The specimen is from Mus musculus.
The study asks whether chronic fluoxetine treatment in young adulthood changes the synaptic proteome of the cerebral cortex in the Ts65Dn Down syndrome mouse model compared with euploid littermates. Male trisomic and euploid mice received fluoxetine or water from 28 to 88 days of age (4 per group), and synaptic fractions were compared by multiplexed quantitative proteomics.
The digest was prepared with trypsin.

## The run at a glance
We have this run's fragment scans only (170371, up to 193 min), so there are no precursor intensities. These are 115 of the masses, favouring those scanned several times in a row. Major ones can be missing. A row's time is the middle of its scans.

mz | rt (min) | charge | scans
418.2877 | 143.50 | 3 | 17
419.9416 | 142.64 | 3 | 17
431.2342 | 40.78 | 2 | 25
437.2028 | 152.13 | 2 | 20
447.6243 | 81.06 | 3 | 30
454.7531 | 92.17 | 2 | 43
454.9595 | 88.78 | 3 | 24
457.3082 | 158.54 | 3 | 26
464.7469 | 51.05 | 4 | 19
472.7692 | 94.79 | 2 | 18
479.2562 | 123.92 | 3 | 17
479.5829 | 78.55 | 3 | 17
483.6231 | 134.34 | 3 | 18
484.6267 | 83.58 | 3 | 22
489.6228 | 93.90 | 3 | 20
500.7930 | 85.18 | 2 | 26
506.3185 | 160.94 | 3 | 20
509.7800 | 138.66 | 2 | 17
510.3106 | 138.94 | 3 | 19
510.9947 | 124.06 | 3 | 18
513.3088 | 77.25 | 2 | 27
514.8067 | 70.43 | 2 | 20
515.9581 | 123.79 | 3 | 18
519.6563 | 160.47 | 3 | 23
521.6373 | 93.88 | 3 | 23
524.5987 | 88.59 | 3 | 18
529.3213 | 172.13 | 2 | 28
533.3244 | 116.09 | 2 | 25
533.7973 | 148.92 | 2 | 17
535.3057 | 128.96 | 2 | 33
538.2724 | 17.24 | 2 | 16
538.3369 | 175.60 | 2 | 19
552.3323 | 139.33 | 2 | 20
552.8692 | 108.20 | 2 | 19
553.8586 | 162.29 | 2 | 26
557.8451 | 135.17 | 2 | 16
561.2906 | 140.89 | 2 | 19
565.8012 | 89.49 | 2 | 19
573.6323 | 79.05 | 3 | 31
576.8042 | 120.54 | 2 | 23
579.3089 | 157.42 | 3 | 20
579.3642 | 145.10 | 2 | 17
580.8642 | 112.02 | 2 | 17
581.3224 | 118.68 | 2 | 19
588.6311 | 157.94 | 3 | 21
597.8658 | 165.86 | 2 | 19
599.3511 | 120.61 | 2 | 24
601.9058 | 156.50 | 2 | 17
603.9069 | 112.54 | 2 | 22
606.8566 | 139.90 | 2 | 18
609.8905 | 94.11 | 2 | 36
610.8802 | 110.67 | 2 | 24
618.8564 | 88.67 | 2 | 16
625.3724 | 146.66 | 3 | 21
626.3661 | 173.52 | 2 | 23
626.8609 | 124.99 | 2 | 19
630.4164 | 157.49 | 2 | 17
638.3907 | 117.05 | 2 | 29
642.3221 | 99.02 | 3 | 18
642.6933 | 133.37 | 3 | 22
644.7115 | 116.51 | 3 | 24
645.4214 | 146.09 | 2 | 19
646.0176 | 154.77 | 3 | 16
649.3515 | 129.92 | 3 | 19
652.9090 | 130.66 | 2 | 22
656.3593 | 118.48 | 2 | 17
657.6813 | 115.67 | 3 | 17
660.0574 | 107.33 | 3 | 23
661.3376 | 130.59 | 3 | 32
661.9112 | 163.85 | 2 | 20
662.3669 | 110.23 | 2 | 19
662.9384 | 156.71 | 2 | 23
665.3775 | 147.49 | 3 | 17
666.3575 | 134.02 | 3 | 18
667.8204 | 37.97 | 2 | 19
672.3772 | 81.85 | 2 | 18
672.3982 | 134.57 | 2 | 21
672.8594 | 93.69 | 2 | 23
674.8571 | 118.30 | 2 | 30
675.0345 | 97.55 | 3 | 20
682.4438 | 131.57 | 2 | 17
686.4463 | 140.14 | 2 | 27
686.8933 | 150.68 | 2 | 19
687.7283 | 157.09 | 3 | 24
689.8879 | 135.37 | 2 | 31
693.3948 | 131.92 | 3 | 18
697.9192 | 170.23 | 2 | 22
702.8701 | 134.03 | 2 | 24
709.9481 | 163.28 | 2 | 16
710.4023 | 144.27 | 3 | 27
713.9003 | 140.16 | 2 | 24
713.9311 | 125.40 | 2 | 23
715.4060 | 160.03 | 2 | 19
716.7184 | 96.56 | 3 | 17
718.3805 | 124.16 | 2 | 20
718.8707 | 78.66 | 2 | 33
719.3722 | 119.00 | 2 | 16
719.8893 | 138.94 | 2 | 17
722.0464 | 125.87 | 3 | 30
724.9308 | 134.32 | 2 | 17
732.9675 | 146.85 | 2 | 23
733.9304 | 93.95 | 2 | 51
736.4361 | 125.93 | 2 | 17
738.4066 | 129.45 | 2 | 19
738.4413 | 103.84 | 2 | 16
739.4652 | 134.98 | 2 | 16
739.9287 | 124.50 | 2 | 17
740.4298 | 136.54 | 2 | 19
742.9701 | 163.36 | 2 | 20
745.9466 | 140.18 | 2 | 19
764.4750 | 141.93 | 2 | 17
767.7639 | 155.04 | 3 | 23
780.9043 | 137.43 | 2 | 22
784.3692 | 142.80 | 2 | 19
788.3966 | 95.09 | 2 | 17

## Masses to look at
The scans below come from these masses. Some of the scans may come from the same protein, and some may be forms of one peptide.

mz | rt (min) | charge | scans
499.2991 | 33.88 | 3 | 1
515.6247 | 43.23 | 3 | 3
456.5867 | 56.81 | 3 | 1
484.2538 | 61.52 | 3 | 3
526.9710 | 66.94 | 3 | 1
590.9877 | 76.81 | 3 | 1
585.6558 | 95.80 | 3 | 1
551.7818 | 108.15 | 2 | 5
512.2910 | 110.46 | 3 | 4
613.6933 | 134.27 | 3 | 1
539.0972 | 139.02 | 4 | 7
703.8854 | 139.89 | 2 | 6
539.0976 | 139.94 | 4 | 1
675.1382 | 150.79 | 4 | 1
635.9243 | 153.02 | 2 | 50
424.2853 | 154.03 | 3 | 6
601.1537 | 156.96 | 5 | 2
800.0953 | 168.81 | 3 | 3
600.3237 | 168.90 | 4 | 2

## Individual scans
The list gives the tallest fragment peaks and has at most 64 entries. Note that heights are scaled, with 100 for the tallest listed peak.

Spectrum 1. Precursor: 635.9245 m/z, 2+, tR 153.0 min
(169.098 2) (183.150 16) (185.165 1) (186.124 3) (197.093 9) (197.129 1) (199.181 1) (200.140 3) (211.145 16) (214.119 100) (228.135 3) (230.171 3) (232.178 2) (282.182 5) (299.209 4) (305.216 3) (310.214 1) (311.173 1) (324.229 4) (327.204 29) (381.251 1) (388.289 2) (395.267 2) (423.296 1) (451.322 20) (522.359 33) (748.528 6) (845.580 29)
Peptide matches:
- VNIVPLIAK[TMTpro] (confidence 0.80)
- VNIVPILAK[TMTpro] (confidence 0.20)
From: Septin-5 (Septin5, Q9Z2Q6) (or a close relative)
Peak assignments, assuming the first: 183.150 internal-PL-CO, 186.124 a2, 197.093 b2-NH3, 197.129 internal-VP, 200.140 internal-NI-CO, 211.145 internal-PL, 214.119 b2, 228.135 internal-NI, 299.209 a3, 305.216 cleaved tag, 310.214 internal-IVP, 324.229 internal-PLI, 327.204 b3, 395.267 internal-PLIA, 423.296 y5++, 451.322 y1, 522.359 y2, 748.528 y4, 845.580 y5

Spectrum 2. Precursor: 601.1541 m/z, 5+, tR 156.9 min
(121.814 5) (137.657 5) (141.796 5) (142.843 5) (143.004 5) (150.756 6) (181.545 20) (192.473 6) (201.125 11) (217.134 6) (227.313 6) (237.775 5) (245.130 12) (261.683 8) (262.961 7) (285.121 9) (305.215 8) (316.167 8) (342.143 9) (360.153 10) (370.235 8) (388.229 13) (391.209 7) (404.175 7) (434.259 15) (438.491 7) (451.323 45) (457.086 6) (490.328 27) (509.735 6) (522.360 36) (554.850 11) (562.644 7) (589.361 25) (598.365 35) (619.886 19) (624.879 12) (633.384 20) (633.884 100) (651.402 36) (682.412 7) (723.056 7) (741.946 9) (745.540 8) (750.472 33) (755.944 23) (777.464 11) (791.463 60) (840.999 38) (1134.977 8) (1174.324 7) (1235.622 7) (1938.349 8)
Peptide matches:
- [TMTpro]-ELK[TMTpro]ESAPFAVIGSNTVVEAK[TMTpro] (confidence 0.99)
From: Septin-5 (Septin5, Q9Z2Q6)
Peak assignments: 201.125 internal-TV, 217.134 internal-PF-CO, 245.130 internal-PF, 261.683 y2++, 305.215 cleaved tag, 316.167 internal-APF, 360.153 internal-GSNT, 434.259 b1, 451.323 y1, 490.328 b3++, 522.360 y2, 554.850 b4++, 589.361 b5-H2O++, 598.365 b5++, 624.879 b6-H2O++, 633.884 b6++, 651.402 y3, 682.412 b7++, 750.472 y4, 755.944 b8++, 791.463 b9++, 840.999 b10++

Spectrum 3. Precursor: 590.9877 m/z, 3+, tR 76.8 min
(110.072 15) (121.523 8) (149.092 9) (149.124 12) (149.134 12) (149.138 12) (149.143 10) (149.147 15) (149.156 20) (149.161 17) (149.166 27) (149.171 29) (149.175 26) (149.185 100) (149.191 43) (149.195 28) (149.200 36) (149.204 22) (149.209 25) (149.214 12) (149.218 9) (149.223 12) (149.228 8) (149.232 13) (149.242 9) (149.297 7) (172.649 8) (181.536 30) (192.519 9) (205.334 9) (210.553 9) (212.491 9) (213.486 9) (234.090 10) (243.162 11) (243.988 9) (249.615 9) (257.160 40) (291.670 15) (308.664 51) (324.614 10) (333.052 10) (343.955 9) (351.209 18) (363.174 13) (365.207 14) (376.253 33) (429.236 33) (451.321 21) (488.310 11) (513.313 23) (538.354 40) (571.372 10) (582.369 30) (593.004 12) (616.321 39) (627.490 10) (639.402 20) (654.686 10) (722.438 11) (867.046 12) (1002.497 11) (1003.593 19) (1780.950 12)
Peptide matches:
- [TMTpro]-AHCIQQM[Oxidation]TSK[TMTpro] (confidence 0.99)
From: Septin-5 (Septin5, Q9Z2Q6)
Peak assignments: 110.072 H immonium, 257.160 b2++, 308.664 b3++, 365.207 b4++, 376.253 b1, 429.236 b5++, 451.321 y1, 513.313 b2, 538.354 y2, 616.321 b3, 639.402 y3, 722.438 y4-CH4SO

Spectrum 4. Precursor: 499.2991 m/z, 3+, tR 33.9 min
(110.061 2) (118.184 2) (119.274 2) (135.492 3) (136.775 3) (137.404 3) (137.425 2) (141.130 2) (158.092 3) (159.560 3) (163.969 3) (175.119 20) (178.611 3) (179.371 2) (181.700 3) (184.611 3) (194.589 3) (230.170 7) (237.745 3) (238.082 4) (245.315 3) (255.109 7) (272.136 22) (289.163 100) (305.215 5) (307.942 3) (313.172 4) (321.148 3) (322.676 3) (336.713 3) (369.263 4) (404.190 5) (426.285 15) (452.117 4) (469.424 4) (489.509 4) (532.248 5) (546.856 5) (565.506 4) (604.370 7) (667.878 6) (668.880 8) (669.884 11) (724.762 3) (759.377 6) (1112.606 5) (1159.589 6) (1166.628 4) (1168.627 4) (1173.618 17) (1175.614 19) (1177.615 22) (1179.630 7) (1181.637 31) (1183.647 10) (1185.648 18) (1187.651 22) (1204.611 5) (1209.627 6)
Peptide matches:
- [TMTpro]-K[TMTpro]NIQDNR (confidence 0.99)
From: Septin-5 (Septin5, Q9Z2Q6) (or a close relative)
Peak assignments: 158.092 y1-NH3, 175.119 y1, 272.136 y2-NH3, 289.163 y2, 305.215 cleaved tag, 369.263 b1++, 404.190 y3, 426.285 b2++, 532.248 y4, 546.856 b4++, 604.370 b5++, 759.377 y6

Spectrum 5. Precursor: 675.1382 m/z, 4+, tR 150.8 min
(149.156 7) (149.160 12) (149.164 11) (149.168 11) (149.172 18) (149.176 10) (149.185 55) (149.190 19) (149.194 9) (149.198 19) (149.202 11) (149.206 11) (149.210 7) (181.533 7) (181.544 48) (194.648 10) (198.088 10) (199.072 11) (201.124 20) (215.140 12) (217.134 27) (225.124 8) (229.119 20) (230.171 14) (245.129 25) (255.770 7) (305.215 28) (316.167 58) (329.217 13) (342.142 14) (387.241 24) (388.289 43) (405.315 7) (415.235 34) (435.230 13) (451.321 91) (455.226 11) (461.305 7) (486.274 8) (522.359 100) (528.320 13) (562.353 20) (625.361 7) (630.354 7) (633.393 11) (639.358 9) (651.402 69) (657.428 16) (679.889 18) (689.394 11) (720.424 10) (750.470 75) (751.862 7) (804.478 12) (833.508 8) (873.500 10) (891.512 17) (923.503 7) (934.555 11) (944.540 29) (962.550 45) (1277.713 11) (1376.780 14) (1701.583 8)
Compared with scan 2, the neutral mass is about 304.21 Da lighter. Shared peaks include scan 2's y1, y2, y3 and y4. Shifted by that mass, divided by the ion's charge: that scan's b9++ to 639.358.
Peptide matches:
- ELK[TMTpro]ESAPFAVIGSNTVVEAK[TMTpro] (confidence 0.90)
From: Septin-5 (Septin5, Q9Z2Q6)
Peak assignments: 201.124 internal-TV, 215.140 a2, 217.134 internal-PF-CO, 225.124 b2-H2O, 229.119 internal-VE, 245.129 internal-PF, 305.215 cleaved tag, 316.167 internal-APF, 329.217 b3-H2O++, 415.235 internal-PFAV, 451.321 y1, 522.359 y2, 528.320 internal-PFAVI, 562.353 internal-K[TMTpro]E, 630.354 b9-H2O++, 633.393 y3-H2O, 639.358 b9++, 651.402 y3, 657.428 b3-H2O, 679.889 b10-H2O++, 720.424 internal-K[TMTpro]ESA, 750.470 y4, 804.478 b4, 873.500 b5-H2O, 891.512 b5, 934.555 a6, 944.540 b6-H2O, 962.550 b6, 1277.713 b9, 1376.780 b10

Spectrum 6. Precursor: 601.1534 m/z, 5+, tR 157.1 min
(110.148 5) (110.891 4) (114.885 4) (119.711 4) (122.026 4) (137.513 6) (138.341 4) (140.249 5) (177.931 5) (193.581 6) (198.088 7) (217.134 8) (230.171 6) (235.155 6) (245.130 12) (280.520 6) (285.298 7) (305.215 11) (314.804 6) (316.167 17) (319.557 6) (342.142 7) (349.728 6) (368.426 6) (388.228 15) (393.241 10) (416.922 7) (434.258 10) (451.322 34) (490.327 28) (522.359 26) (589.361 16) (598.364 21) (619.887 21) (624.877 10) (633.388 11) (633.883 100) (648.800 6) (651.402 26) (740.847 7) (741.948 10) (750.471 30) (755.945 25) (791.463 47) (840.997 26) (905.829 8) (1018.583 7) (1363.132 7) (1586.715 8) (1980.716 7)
The same precursor as scan 2 and at about the same time. The peaks in common include scan 2's b6++, b8++, b9++, b10++, y1, y2, y3 and y4.
Peptide matches:
- [TMTpro]-ELK[TMTpro]ESAPFAVIGSNTVVEAK[TMTpro] (confidence 0.99)
From: Septin-5 (Septin5, Q9Z2Q6)
Peak assignments: 217.134 internal-PF-CO, 245.130 internal-PF, 305.215 cleaved tag, 316.167 internal-APF, 434.258 b1, 451.322 y1, 490.327 b3++, 522.359 y2, 589.361 b5-H2O++, 598.364 b5++, 624.877 b6-H2O++, 633.388 y3-H2O, 633.883 b6++, 651.402 y3, 750.471 y4, 755.945 b8++, 791.463 b9++, 840.997 b10++

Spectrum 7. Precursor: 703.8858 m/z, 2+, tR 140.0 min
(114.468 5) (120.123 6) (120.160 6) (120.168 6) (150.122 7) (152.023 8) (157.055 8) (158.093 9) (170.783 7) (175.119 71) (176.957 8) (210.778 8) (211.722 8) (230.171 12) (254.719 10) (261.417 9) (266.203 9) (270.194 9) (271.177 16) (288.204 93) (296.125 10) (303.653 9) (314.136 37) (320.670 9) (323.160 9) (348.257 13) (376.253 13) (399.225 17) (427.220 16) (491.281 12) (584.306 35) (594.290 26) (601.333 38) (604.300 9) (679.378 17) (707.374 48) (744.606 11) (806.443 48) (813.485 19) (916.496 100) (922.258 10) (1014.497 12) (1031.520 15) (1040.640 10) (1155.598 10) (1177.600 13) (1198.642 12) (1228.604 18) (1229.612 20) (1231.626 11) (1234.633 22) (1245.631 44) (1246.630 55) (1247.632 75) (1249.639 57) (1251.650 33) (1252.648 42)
Peptide matches:
- [TMTpro]-ADCLVPSEIR (confidence 0.99)
From: Septin-5 (Septin5, Q9Z2Q6)
Peak assignments: 158.093 y1-NH3, 175.119 y1, 270.194 y2-H2O, 271.177 y2-NH3, 288.204 y2, 296.125 internal-PSE-H2O, 314.136 internal-PSE, 348.257 a1, 376.253 b1, 427.220 internal-PSEI, 491.281 b2, 584.306 y5-NH3, 594.290 b3, 601.333 y5, 679.378 a4, 707.374 b4, 806.443 b5, 813.485 y7, 916.496 y8, 1014.497 y9-NH3, 1031.520 y9

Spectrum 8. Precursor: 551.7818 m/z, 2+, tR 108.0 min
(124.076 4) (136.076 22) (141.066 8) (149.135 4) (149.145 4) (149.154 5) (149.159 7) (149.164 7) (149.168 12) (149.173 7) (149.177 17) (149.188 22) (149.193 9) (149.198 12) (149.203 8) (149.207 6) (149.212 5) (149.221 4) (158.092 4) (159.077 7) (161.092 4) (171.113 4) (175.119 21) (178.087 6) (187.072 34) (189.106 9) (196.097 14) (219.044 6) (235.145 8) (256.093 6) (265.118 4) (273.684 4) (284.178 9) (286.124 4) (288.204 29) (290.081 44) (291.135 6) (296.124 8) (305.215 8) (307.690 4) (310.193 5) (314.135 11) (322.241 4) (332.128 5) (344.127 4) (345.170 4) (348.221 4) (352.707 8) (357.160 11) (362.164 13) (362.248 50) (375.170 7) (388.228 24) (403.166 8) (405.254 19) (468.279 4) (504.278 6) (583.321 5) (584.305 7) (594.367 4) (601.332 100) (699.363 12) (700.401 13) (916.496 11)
Against scan 7, this peptide measures about 304.21 Da lighter. Recurring here: scan 7's y1, y2, y5 and y8. Moved by the same mass: scan 7's b2 to 187.072, b3 to 290.081, b4 to 403.166.
Peptide matches:
- ADCLVPSEIR (confidence 0.99)
From: Septin-5 (Septin5, Q9Z2Q6)
Peak assignments: 158.092 y1-NH3, 159.077 a2, 175.119 y1, 187.072 b2, 288.204 y2, 290.081 b3, 296.124 internal-PSE-H2O, 314.135 internal-PSE, 332.128 internal-DCL, 375.170 a4, 403.166 b4, 504.278 y4, 583.321 y5-H2O, 584.305 y5-NH3, 601.332 y5, 700.401 y6, 916.496 y8

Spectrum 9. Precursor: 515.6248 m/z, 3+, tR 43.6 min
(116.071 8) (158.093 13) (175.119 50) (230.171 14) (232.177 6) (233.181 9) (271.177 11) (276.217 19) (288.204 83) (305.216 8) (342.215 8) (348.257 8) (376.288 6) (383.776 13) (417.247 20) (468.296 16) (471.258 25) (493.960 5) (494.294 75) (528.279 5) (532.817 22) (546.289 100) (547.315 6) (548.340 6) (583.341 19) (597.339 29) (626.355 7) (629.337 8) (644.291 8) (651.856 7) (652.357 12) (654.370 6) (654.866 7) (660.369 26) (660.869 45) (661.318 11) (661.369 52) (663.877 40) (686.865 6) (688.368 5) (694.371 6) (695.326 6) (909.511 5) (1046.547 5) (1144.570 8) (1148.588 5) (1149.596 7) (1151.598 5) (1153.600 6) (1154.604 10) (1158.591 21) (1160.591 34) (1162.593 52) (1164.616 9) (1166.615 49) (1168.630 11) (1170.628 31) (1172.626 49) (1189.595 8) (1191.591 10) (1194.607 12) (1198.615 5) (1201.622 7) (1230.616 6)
Peptide matches:
- [TMTpro]-M[Oxidation]K[TMTpro]DEELR (confidence 0.99)
From: Septin-5 (Septin5, Q9Z2Q6)
Peak assignments: 158.093 y1-NH3, 175.119 y1, 271.177 y2-NH3, 288.204 y2, 305.216 cleaved tag, 417.247 y3, 494.294 p-CH4SO+++, 528.279 y4-H2O, 546.289 y4, 547.315 y6++, 629.337 b5++, 644.291 y5-NH3, 661.318 y5

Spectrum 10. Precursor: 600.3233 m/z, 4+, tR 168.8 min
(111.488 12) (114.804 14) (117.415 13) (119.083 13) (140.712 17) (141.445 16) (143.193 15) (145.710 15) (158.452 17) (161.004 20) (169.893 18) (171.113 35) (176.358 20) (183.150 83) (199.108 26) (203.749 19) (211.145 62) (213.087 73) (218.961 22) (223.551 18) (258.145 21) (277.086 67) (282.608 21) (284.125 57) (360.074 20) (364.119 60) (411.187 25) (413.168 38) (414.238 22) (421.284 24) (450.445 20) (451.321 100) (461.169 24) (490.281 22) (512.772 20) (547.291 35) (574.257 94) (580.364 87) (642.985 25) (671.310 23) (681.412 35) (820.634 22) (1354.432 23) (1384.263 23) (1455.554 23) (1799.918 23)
Peptide matches:
- M[Oxidation]ESPIPILPLPTPDAETEK[TMTpro] (confidence 0.99)
From: Septin-5 (Septin5, Q9Z2Q6)
Peak assignments: 213.087 b2-CH4SO, 277.086 b2, 284.125 internal-PDA, 364.119 b3, 411.187 internal-PTPD, 413.168 internal-PDAE, 421.284 internal-PIPI, 451.321 y1, 461.169 b4, 547.291 y7++, 574.257 b5, 580.364 y2, 671.310 b6, 681.412 y3

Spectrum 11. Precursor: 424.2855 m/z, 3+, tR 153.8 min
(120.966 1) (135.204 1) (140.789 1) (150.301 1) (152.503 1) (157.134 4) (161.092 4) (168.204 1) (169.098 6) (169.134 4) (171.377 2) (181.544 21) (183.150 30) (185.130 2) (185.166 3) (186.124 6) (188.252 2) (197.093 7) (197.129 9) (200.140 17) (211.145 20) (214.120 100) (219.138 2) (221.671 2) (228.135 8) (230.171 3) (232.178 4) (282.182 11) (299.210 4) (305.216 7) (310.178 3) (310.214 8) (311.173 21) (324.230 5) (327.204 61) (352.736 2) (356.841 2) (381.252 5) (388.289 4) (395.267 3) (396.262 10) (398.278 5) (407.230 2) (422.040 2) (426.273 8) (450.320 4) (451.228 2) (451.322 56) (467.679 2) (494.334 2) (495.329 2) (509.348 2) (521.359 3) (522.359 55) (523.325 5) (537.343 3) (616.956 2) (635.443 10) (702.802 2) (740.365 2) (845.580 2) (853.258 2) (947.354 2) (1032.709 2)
Peptide matches:
- VNIVPLIAK[TMTpro] (confidence 0.80)
- VNIVPILAK[TMTpro] (confidence 0.20)
From: Septin-5 (Septin5, Q9Z2Q6) (or a close relative)
Peak assignments, assuming the first: 157.134 internal-IA-CO, 169.134 internal-VP-CO, 183.150 internal-PL-CO, 185.130 internal-IA, 186.124 a2, 197.093 b2-NH3, 197.129 internal-VP, 200.140 internal-NI-CO, 211.145 internal-PL, 214.120 b2, 228.135 internal-NI, 299.210 a3, 305.216 cleaved tag, 310.178 b3-NH3, 310.214 internal-IVP, 324.230 internal-PLI, 327.204 b3, 395.267 internal-PLIA, 398.278 a4, 426.273 b4, 451.322 y1, 495.329 a5, 522.359 y2, 523.325 b5, 635.443 y3, 845.580 y5

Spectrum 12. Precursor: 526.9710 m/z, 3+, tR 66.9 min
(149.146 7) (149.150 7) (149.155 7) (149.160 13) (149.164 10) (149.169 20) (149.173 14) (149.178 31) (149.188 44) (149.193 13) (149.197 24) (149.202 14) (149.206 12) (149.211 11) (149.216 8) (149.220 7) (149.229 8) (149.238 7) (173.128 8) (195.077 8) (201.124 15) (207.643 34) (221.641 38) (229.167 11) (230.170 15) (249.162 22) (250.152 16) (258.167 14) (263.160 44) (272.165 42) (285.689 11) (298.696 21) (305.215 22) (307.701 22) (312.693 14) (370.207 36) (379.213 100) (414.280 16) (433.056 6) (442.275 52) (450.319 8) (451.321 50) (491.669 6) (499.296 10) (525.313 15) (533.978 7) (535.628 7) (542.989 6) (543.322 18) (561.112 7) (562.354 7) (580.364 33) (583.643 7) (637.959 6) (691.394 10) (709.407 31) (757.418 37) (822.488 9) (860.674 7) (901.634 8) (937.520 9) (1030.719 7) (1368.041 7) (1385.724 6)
Peptide matches:
- [TMTpro]-HTVDIEEK[TMTpro] (confidence 0.99)
From: Septin-5 (Septin5, Q9Z2Q6)
Peak assignments: 173.128 internal-TV-CO, 201.124 internal-TV, 221.641 b1++, 263.160 b2-H2O++, 272.165 b2++, 305.215 cleaved tag, 312.693 b3-H2O++, 370.207 b4-H2O++, 379.213 b4++, 414.280 a1, 442.275 b1, 451.321 y1, 525.313 b2-H2O, 543.322 b2, 562.354 y2-H2O, 580.364 y2, 691.394 y3-H2O, 709.407 y3, 757.418 b4, 822.488 y4, 937.520 y5

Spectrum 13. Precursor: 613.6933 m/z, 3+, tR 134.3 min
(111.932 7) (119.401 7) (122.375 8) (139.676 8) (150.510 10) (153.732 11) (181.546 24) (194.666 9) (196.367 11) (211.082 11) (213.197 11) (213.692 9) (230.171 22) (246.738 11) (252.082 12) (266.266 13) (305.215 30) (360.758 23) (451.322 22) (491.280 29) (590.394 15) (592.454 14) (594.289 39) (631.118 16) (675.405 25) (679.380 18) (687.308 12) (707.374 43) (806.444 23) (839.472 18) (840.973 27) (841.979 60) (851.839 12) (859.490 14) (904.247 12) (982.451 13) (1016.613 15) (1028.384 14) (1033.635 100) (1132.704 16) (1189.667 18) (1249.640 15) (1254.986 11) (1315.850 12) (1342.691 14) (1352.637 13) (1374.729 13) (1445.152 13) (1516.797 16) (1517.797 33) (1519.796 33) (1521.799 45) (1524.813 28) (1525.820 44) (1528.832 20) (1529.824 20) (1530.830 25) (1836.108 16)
Relative to scan 7, this peptide measures about 432.30 Da heavier. Shared peaks include that scan's b2, b3, b4 and b5. Moved by the same mass: scan 7's y5 to 1033.635 (y6 here).
Peptide matches:
- [TMTpro]-ADCLVPSEIRK[TMTpro] (confidence 0.99)
From: Septin-5 (Septin5, Q9Z2Q6)
Peak assignments: 305.215 cleaved tag, 360.758 y3++, 451.322 y1, 491.280 b2, 590.394 y2-NH3, 594.289 b3, 679.380 a4, 707.374 b4, 806.444 b5, 1016.613 y6-NH3, 1033.635 y6, 1132.704 y7

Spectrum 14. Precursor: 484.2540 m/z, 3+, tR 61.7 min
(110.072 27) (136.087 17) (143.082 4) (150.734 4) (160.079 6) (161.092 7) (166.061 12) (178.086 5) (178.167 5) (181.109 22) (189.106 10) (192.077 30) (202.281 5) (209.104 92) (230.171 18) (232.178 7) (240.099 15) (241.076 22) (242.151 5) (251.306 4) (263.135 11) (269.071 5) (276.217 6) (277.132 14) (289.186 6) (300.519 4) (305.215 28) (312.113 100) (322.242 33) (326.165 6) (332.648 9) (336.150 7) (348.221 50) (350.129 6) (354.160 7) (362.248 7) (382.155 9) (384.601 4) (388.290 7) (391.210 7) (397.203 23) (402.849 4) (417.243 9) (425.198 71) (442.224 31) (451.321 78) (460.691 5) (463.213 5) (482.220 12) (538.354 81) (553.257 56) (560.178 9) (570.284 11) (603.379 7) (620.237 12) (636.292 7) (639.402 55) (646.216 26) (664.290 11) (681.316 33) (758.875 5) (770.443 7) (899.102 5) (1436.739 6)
Compared with scan 3, the neutral mass is about 320.20 Da lighter. The peaks in common include scan 3's y1, y2 and y3.
Peptide matches:
- AHCIQQMTSK[TMTpro] (confidence 0.99)
From: Septin-5 (Septin5, Q9Z2Q6)
Peak assignments: 110.072 H immonium, 181.109 a2, 209.104 b2, 241.076 internal-HC, 242.151 internal-IQ, 277.132 b5++, 305.215 cleaved tag, 312.113 b3, 332.648 b6-NH3++, 354.160 internal-HCI, 397.203 a4, 425.198 b4, 451.321 y1, 482.220 internal-HCIQ, 538.354 y2, 553.257 b5, 639.402 y3, 664.290 b6-NH3, 681.316 b6, 770.443 y4

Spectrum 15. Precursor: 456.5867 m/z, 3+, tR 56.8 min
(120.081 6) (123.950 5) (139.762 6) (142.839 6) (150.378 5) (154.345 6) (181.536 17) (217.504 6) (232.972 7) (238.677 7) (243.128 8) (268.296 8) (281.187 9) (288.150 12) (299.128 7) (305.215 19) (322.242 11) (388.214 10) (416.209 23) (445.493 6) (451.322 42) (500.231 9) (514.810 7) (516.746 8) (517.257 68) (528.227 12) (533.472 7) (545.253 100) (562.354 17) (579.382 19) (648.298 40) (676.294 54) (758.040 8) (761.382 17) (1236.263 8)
Peptide matches:
- RMQEMLQK[TMTpro] (confidence 0.99)
From: Septin-5 (Septin5, Q9Z2Q6)
Peak assignments: 288.150 b2, 305.215 cleaved tag, 388.214 a3, 416.209 b3, 451.322 y1, 517.257 a4, 528.227 b4-NH3, 545.253 b4, 562.354 y2-NH3, 579.382 y2, 648.298 a5, 676.294 b5

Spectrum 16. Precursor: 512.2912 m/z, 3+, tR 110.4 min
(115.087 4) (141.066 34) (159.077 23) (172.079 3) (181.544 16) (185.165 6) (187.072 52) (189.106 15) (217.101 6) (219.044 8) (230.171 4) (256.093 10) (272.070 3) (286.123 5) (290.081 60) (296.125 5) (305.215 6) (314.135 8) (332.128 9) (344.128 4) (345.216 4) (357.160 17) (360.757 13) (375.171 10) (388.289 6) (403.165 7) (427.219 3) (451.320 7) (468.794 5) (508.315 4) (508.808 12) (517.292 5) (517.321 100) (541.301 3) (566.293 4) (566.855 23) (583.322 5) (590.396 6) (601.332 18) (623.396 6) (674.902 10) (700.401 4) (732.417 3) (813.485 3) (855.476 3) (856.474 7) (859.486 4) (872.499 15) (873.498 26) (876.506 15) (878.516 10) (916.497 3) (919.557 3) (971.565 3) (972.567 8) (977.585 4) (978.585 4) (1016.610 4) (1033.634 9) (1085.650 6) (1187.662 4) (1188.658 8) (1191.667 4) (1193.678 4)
Against scan 13, this peptide measures about 304.21 Da lighter. Recurring here: that scan's y1, y3++ and y6. Shifted by that mass: that scan's b2 to 187.072, b3 to 290.081, b4 to 403.165.
Peptide matches:
- ADCLVPSEIRK[TMTpro] (confidence 0.99)
From: Septin-5 (Septin5, Q9Z2Q6)
Peak assignments: 159.077 a2, 187.072 b2, 189.106 internal-CL-CO, 217.101 internal-CL, 219.044 internal-DC, 272.070 b3-H2O, 290.081 b3, 296.125 internal-PSE-H2O, 305.215 cleaved tag, 314.135 internal-PSE, 332.128 internal-DCL, 360.757 y3++, 375.171 a4, 403.165 b4, 427.219 internal-PSEI, 451.320 y1, 468.794 y5++, 508.315 y6-H2O++, 508.808 y6-NH3++, 517.321 y6++, 566.855 y7++, 583.322 internal-PSEIR, 590.396 y2-NH3, 623.396 y8++, 674.902 y9++, 732.417 y10++, 919.557 y5-NH3, 1016.610 y6-NH3, 1033.634 y6

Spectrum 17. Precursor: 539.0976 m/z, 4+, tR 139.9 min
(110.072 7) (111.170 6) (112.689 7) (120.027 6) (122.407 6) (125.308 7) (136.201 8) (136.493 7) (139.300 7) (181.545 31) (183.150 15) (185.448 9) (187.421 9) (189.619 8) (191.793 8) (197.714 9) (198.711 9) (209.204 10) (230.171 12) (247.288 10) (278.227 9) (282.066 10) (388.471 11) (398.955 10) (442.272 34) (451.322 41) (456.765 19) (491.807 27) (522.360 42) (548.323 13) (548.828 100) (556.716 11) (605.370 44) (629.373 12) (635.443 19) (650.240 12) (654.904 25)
Peptide matches:
- ALHEK[TMTpro]VNIVPLIAK[TMTpro] (confidence 0.99)
From: Septin-5 (Septin5, Q9Z2Q6)
Peak assignments: 110.072 H immonium, 442.272 b5++, 451.322 y1, 491.807 b6++, 522.360 y2, 548.828 b7++, 605.370 b8++, 635.443 y3, 654.904 b9++

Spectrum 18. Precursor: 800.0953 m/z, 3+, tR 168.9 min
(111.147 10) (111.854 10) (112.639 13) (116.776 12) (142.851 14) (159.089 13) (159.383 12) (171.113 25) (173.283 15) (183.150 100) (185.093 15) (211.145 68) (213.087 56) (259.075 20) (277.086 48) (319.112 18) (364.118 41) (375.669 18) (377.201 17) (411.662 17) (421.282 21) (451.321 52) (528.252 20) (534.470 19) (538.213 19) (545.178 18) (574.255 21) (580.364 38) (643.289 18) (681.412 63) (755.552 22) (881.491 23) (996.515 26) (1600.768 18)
The same neutral mass as scan 10, at another charge and at about the same time. Recurring here: that scan's b2, b3, b5, y1, y2 and y3.
Peptide matches:
- M[Oxidation]ESPIPILPLPTPDAETEK[TMTpro] (confidence 0.90)
From: Septin-5 (Septin5, Q9Z2Q6)
Peak assignments: 213.087 b2-CH4SO, 259.075 b2-H2O, 277.086 b2, 364.118 b3, 421.282 internal-PIPI, 451.321 y1, 574.255 b5, 580.364 y2, 681.412 y3, 881.491 y5, 996.515 y6

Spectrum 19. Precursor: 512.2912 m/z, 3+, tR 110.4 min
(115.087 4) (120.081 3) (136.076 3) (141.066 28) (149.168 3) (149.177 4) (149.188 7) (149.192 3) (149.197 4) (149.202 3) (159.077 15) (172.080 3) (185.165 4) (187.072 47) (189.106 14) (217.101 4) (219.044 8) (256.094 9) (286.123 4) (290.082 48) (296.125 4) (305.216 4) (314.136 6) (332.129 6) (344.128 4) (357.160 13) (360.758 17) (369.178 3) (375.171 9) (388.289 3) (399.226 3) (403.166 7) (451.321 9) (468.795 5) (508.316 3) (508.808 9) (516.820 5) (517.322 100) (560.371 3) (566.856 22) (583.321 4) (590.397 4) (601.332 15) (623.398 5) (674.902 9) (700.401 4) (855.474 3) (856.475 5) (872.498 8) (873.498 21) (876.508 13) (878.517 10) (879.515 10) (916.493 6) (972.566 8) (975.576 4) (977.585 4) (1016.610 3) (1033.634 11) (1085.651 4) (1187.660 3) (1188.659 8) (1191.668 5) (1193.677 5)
Same precursor as scan 16 and at about the same time. Recurring here: scan 16's y1, y3++, y5++, y6, y6++, y7++, y8++ and y9++.
Peptide matches:
- ADCLVPSEIRK[TMTpro] (confidence 0.99)
From: Septin-5 (Septin5, Q9Z2Q6)
Peak assignments: 159.077 a2, 187.072 b2, 189.106 internal-CL-CO, 217.101 internal-CL, 219.044 internal-DC, 290.082 b3, 296.125 internal-PSE-H2O, 305.216 cleaved tag, 314.136 internal-PSE, 332.129 internal-DCL, 360.758 y3++, 375.171 a4, 403.166 b4, 451.321 y1, 468.795 y5++, 508.316 y6-H2O++, 508.808 y6-NH3++, 517.322 y6++, 566.856 y7++, 583.321 internal-PSEIR, 590.397 y2-NH3, 623.398 y8++, 674.902 y9++, 1016.610 y6-NH3, 1033.634 y6

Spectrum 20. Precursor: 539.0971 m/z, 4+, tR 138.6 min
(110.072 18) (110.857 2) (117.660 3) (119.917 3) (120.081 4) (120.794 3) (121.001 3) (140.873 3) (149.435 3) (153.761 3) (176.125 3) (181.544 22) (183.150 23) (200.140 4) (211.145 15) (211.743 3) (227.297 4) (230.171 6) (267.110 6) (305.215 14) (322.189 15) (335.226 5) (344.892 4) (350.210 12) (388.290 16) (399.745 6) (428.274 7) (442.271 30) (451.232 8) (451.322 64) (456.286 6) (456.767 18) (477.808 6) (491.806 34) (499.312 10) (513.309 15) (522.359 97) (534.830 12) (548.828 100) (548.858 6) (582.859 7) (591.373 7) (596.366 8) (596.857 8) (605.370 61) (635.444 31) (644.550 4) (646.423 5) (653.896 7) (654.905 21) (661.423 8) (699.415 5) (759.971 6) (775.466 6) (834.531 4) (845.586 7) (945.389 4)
The same precursor as scan 17. Recurring here: scan 17's b5++, b6++, b7++, b8++, b9++, y1, y2 and y3.
Peptide matches:
- ALHEK[TMTpro]VNIVPLIAK[TMTpro] (confidence 0.99)
From: Septin-5 (Septin5, Q9Z2Q6)
Peak assignments: 110.072 H immonium, 183.150 internal-PL-CO, 211.145 internal-PL, 267.110 internal-HE, 305.215 cleaved tag, 322.189 b3, 442.271 b5++, 451.232 b4, 451.322 y1, 491.806 b6++, 522.359 y2, 548.828 b7++, 596.366 b8-H2O++, 596.857 b8-NH3++, 605.370 b8++, 635.444 y3, 646.423 internal-K[TMTpro]VN, 654.905 b9++, 661.423 internal-EK[TMTpro]V, 699.415 internal-HEK[TMTpro], 759.971 b11++, 775.466 internal-EK[TMTpro]VN, 845.586 y5

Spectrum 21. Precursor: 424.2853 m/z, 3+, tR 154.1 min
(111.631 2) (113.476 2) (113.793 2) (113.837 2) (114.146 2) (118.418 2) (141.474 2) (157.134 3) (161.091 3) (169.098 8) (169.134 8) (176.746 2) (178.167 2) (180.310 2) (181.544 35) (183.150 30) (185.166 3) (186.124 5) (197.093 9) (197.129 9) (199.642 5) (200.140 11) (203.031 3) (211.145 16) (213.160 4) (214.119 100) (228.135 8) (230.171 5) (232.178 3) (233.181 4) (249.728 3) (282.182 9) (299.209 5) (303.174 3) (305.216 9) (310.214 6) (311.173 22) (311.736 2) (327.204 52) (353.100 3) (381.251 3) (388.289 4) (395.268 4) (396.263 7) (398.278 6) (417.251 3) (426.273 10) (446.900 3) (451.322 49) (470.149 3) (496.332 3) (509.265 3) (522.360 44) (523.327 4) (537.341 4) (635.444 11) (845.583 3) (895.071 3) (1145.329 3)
Against scan 20, this peptide measures about 882.53 Da lighter. The peaks in common include that scan's y1, y2, y3 and y5.
Peptide matches:
- VNIVPLIAK[TMTpro] (confidence 0.80)
- VNIVPILAK[TMTpro] (confidence 0.20)
From: Septin-5 (Septin5, Q9Z2Q6) (or a close relative)
Peak assignments, assuming the first: 169.134 internal-VP-CO, 183.150 internal-PL-CO, 185.166 internal-IV-CO, 186.124 a2, 197.093 b2-NH3, 197.129 internal-VP, 200.140 internal-NI-CO, 211.145 internal-PL, 213.160 internal-IV, 214.119 b2, 228.135 internal-NI, 299.209 a3, 305.216 cleaved tag, 310.214 internal-IVP, 327.204 b3, 395.268 internal-PLIA, 398.278 a4, 426.273 b4, 451.322 y1, 522.360 y2, 523.327 b5, 635.444 y3, 845.583 y5

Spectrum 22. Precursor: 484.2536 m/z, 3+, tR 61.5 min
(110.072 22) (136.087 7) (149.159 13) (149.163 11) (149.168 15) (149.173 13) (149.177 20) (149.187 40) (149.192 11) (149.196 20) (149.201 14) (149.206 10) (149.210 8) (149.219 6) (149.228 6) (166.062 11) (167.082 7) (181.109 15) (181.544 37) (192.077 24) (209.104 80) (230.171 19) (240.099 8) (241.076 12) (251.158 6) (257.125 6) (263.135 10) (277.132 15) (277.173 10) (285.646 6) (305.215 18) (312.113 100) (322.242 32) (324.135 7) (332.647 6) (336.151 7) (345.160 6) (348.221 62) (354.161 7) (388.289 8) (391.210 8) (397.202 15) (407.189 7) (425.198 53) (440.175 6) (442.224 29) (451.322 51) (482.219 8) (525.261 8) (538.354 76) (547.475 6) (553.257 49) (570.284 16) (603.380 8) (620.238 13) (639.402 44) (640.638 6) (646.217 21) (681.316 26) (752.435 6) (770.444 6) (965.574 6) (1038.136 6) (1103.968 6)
Same precursor as scan 14 and at about the same time. Recurring here: scan 14's b4, b5, b5++, b6, y1, y2, y3 and y4.
Peptide matches:
- AHCIQQMTSK[TMTpro] (confidence 0.99)
From: Septin-5 (Septin5, Q9Z2Q6)
Peak assignments: 110.072 H immonium, 181.109 a2, 209.104 b2, 241.076 internal-HC, 257.125 internal-QQ, 277.132 b5++, 305.215 cleaved tag, 312.113 b3, 332.647 b6-NH3++, 345.160 internal-CIQ, 354.161 internal-HCI, 397.202 a4, 407.189 b4-H2O, 425.198 b4, 451.322 y1, 482.219 internal-HCIQ, 525.261 a5, 538.354 y2, 553.257 b5, 639.402 y3, 681.316 b6, 752.435 y4-H2O, 770.444 y4

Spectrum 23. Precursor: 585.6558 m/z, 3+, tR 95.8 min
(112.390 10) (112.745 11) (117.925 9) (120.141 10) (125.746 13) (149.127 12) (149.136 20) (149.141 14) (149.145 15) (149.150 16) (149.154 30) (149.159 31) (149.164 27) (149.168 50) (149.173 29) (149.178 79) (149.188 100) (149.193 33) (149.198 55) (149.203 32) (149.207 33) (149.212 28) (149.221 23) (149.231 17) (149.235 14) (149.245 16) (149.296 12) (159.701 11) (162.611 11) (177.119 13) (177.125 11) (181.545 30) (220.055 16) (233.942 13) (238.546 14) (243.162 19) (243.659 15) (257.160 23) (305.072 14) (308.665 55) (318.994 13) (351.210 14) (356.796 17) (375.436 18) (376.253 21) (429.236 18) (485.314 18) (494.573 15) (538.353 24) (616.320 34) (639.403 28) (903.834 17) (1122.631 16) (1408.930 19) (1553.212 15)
Against scan 14, the neutral mass is about 304.21 Da heavier. The peaks in common include that scan's y2 and y3. Moved by the same mass, divided by the ion's charge: that scan's b3 to 616.320, b5++ to 429.236.
Peptide matches:
- [TMTpro]-AHCIQQMTSK[TMTpro] (confidence 0.98)
From: Septin-5 (Septin5, Q9Z2Q6)
Peak assignments: 257.160 b2++, 308.665 b3++, 376.253 b1, 429.236 b5++, 485.314 a2, 538.353 y2, 616.320 b3, 639.403 y3

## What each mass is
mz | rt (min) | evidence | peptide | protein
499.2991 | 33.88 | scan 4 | [TMTpro]-K[TMTpro]NIQDNR | Septin5 (or a close relative)
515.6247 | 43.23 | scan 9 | [TMTpro]-M[Oxidation]K[TMTpro]DEELR | Septin5
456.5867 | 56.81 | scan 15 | RMQEMLQK[TMTpro] | Septin5
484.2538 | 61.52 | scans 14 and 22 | AHCIQQMTSK[TMTpro] | Septin5
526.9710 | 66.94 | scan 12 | [TMTpro]-HTVDIEEK[TMTpro] | Septin5
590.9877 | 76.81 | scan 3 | [TMTpro]-AHCIQQM[Oxidation]TSK[TMTpro] | Septin5
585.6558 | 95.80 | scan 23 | [TMTpro]-AHCIQQMTSK[TMTpro] | Septin5
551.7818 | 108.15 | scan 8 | ADCLVPSEIR | Septin5
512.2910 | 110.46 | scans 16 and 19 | ADCLVPSEIRK[TMTpro] | Septin5
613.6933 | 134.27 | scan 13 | [TMTpro]-ADCLVPSEIRK[TMTpro] | Septin5
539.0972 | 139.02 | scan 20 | ALHEK[TMTpro]VNIVPLIAK[TMTpro] | Septin5
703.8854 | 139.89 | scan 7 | [TMTpro]-ADCLVPSEIR | Septin5
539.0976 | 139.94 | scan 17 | ALHEK[TMTpro]VNIVPLIAK[TMTpro] | Septin5
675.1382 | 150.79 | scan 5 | ELK[TMTpro]ESAPFAVIGSNTVVEAK[TMTpro] | Septin5
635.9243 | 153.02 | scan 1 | VNIVPLIAK[TMTpro] (I or L uncertain) | Septin5 (or a close relative)
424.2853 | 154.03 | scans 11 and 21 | VNIVPLIAK[TMTpro] (I or L uncertain) | Septin5 (or a close relative)
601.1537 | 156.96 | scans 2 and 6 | [TMTpro]-ELK[TMTpro]ESAPFAVIGSNTVVEAK[TMTpro] | Septin5
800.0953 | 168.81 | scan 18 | M[Oxidation]ESPIPILPLPTPDAETEK[TMTpro] | Septin5
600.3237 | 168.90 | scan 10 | M[Oxidation]ESPIPILPLPTPDAETEK[TMTpro] | Septin5

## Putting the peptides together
- Scans 1, 2, 3, 4, 5, 6, 7, 8, 9, 10, 11, 12, 13, 14, 15, 16, 17, 18, 19, 20, 21, 22 and 23: 11 peptides of Septin-5 (Septin5, Q9Z2Q6). These scans cover residues 91-98, 146-152, 177-201, 237-256, 309-318, 325-343 and 347-361 of its 369 residues. 2 of the peptides could also come from a close relative.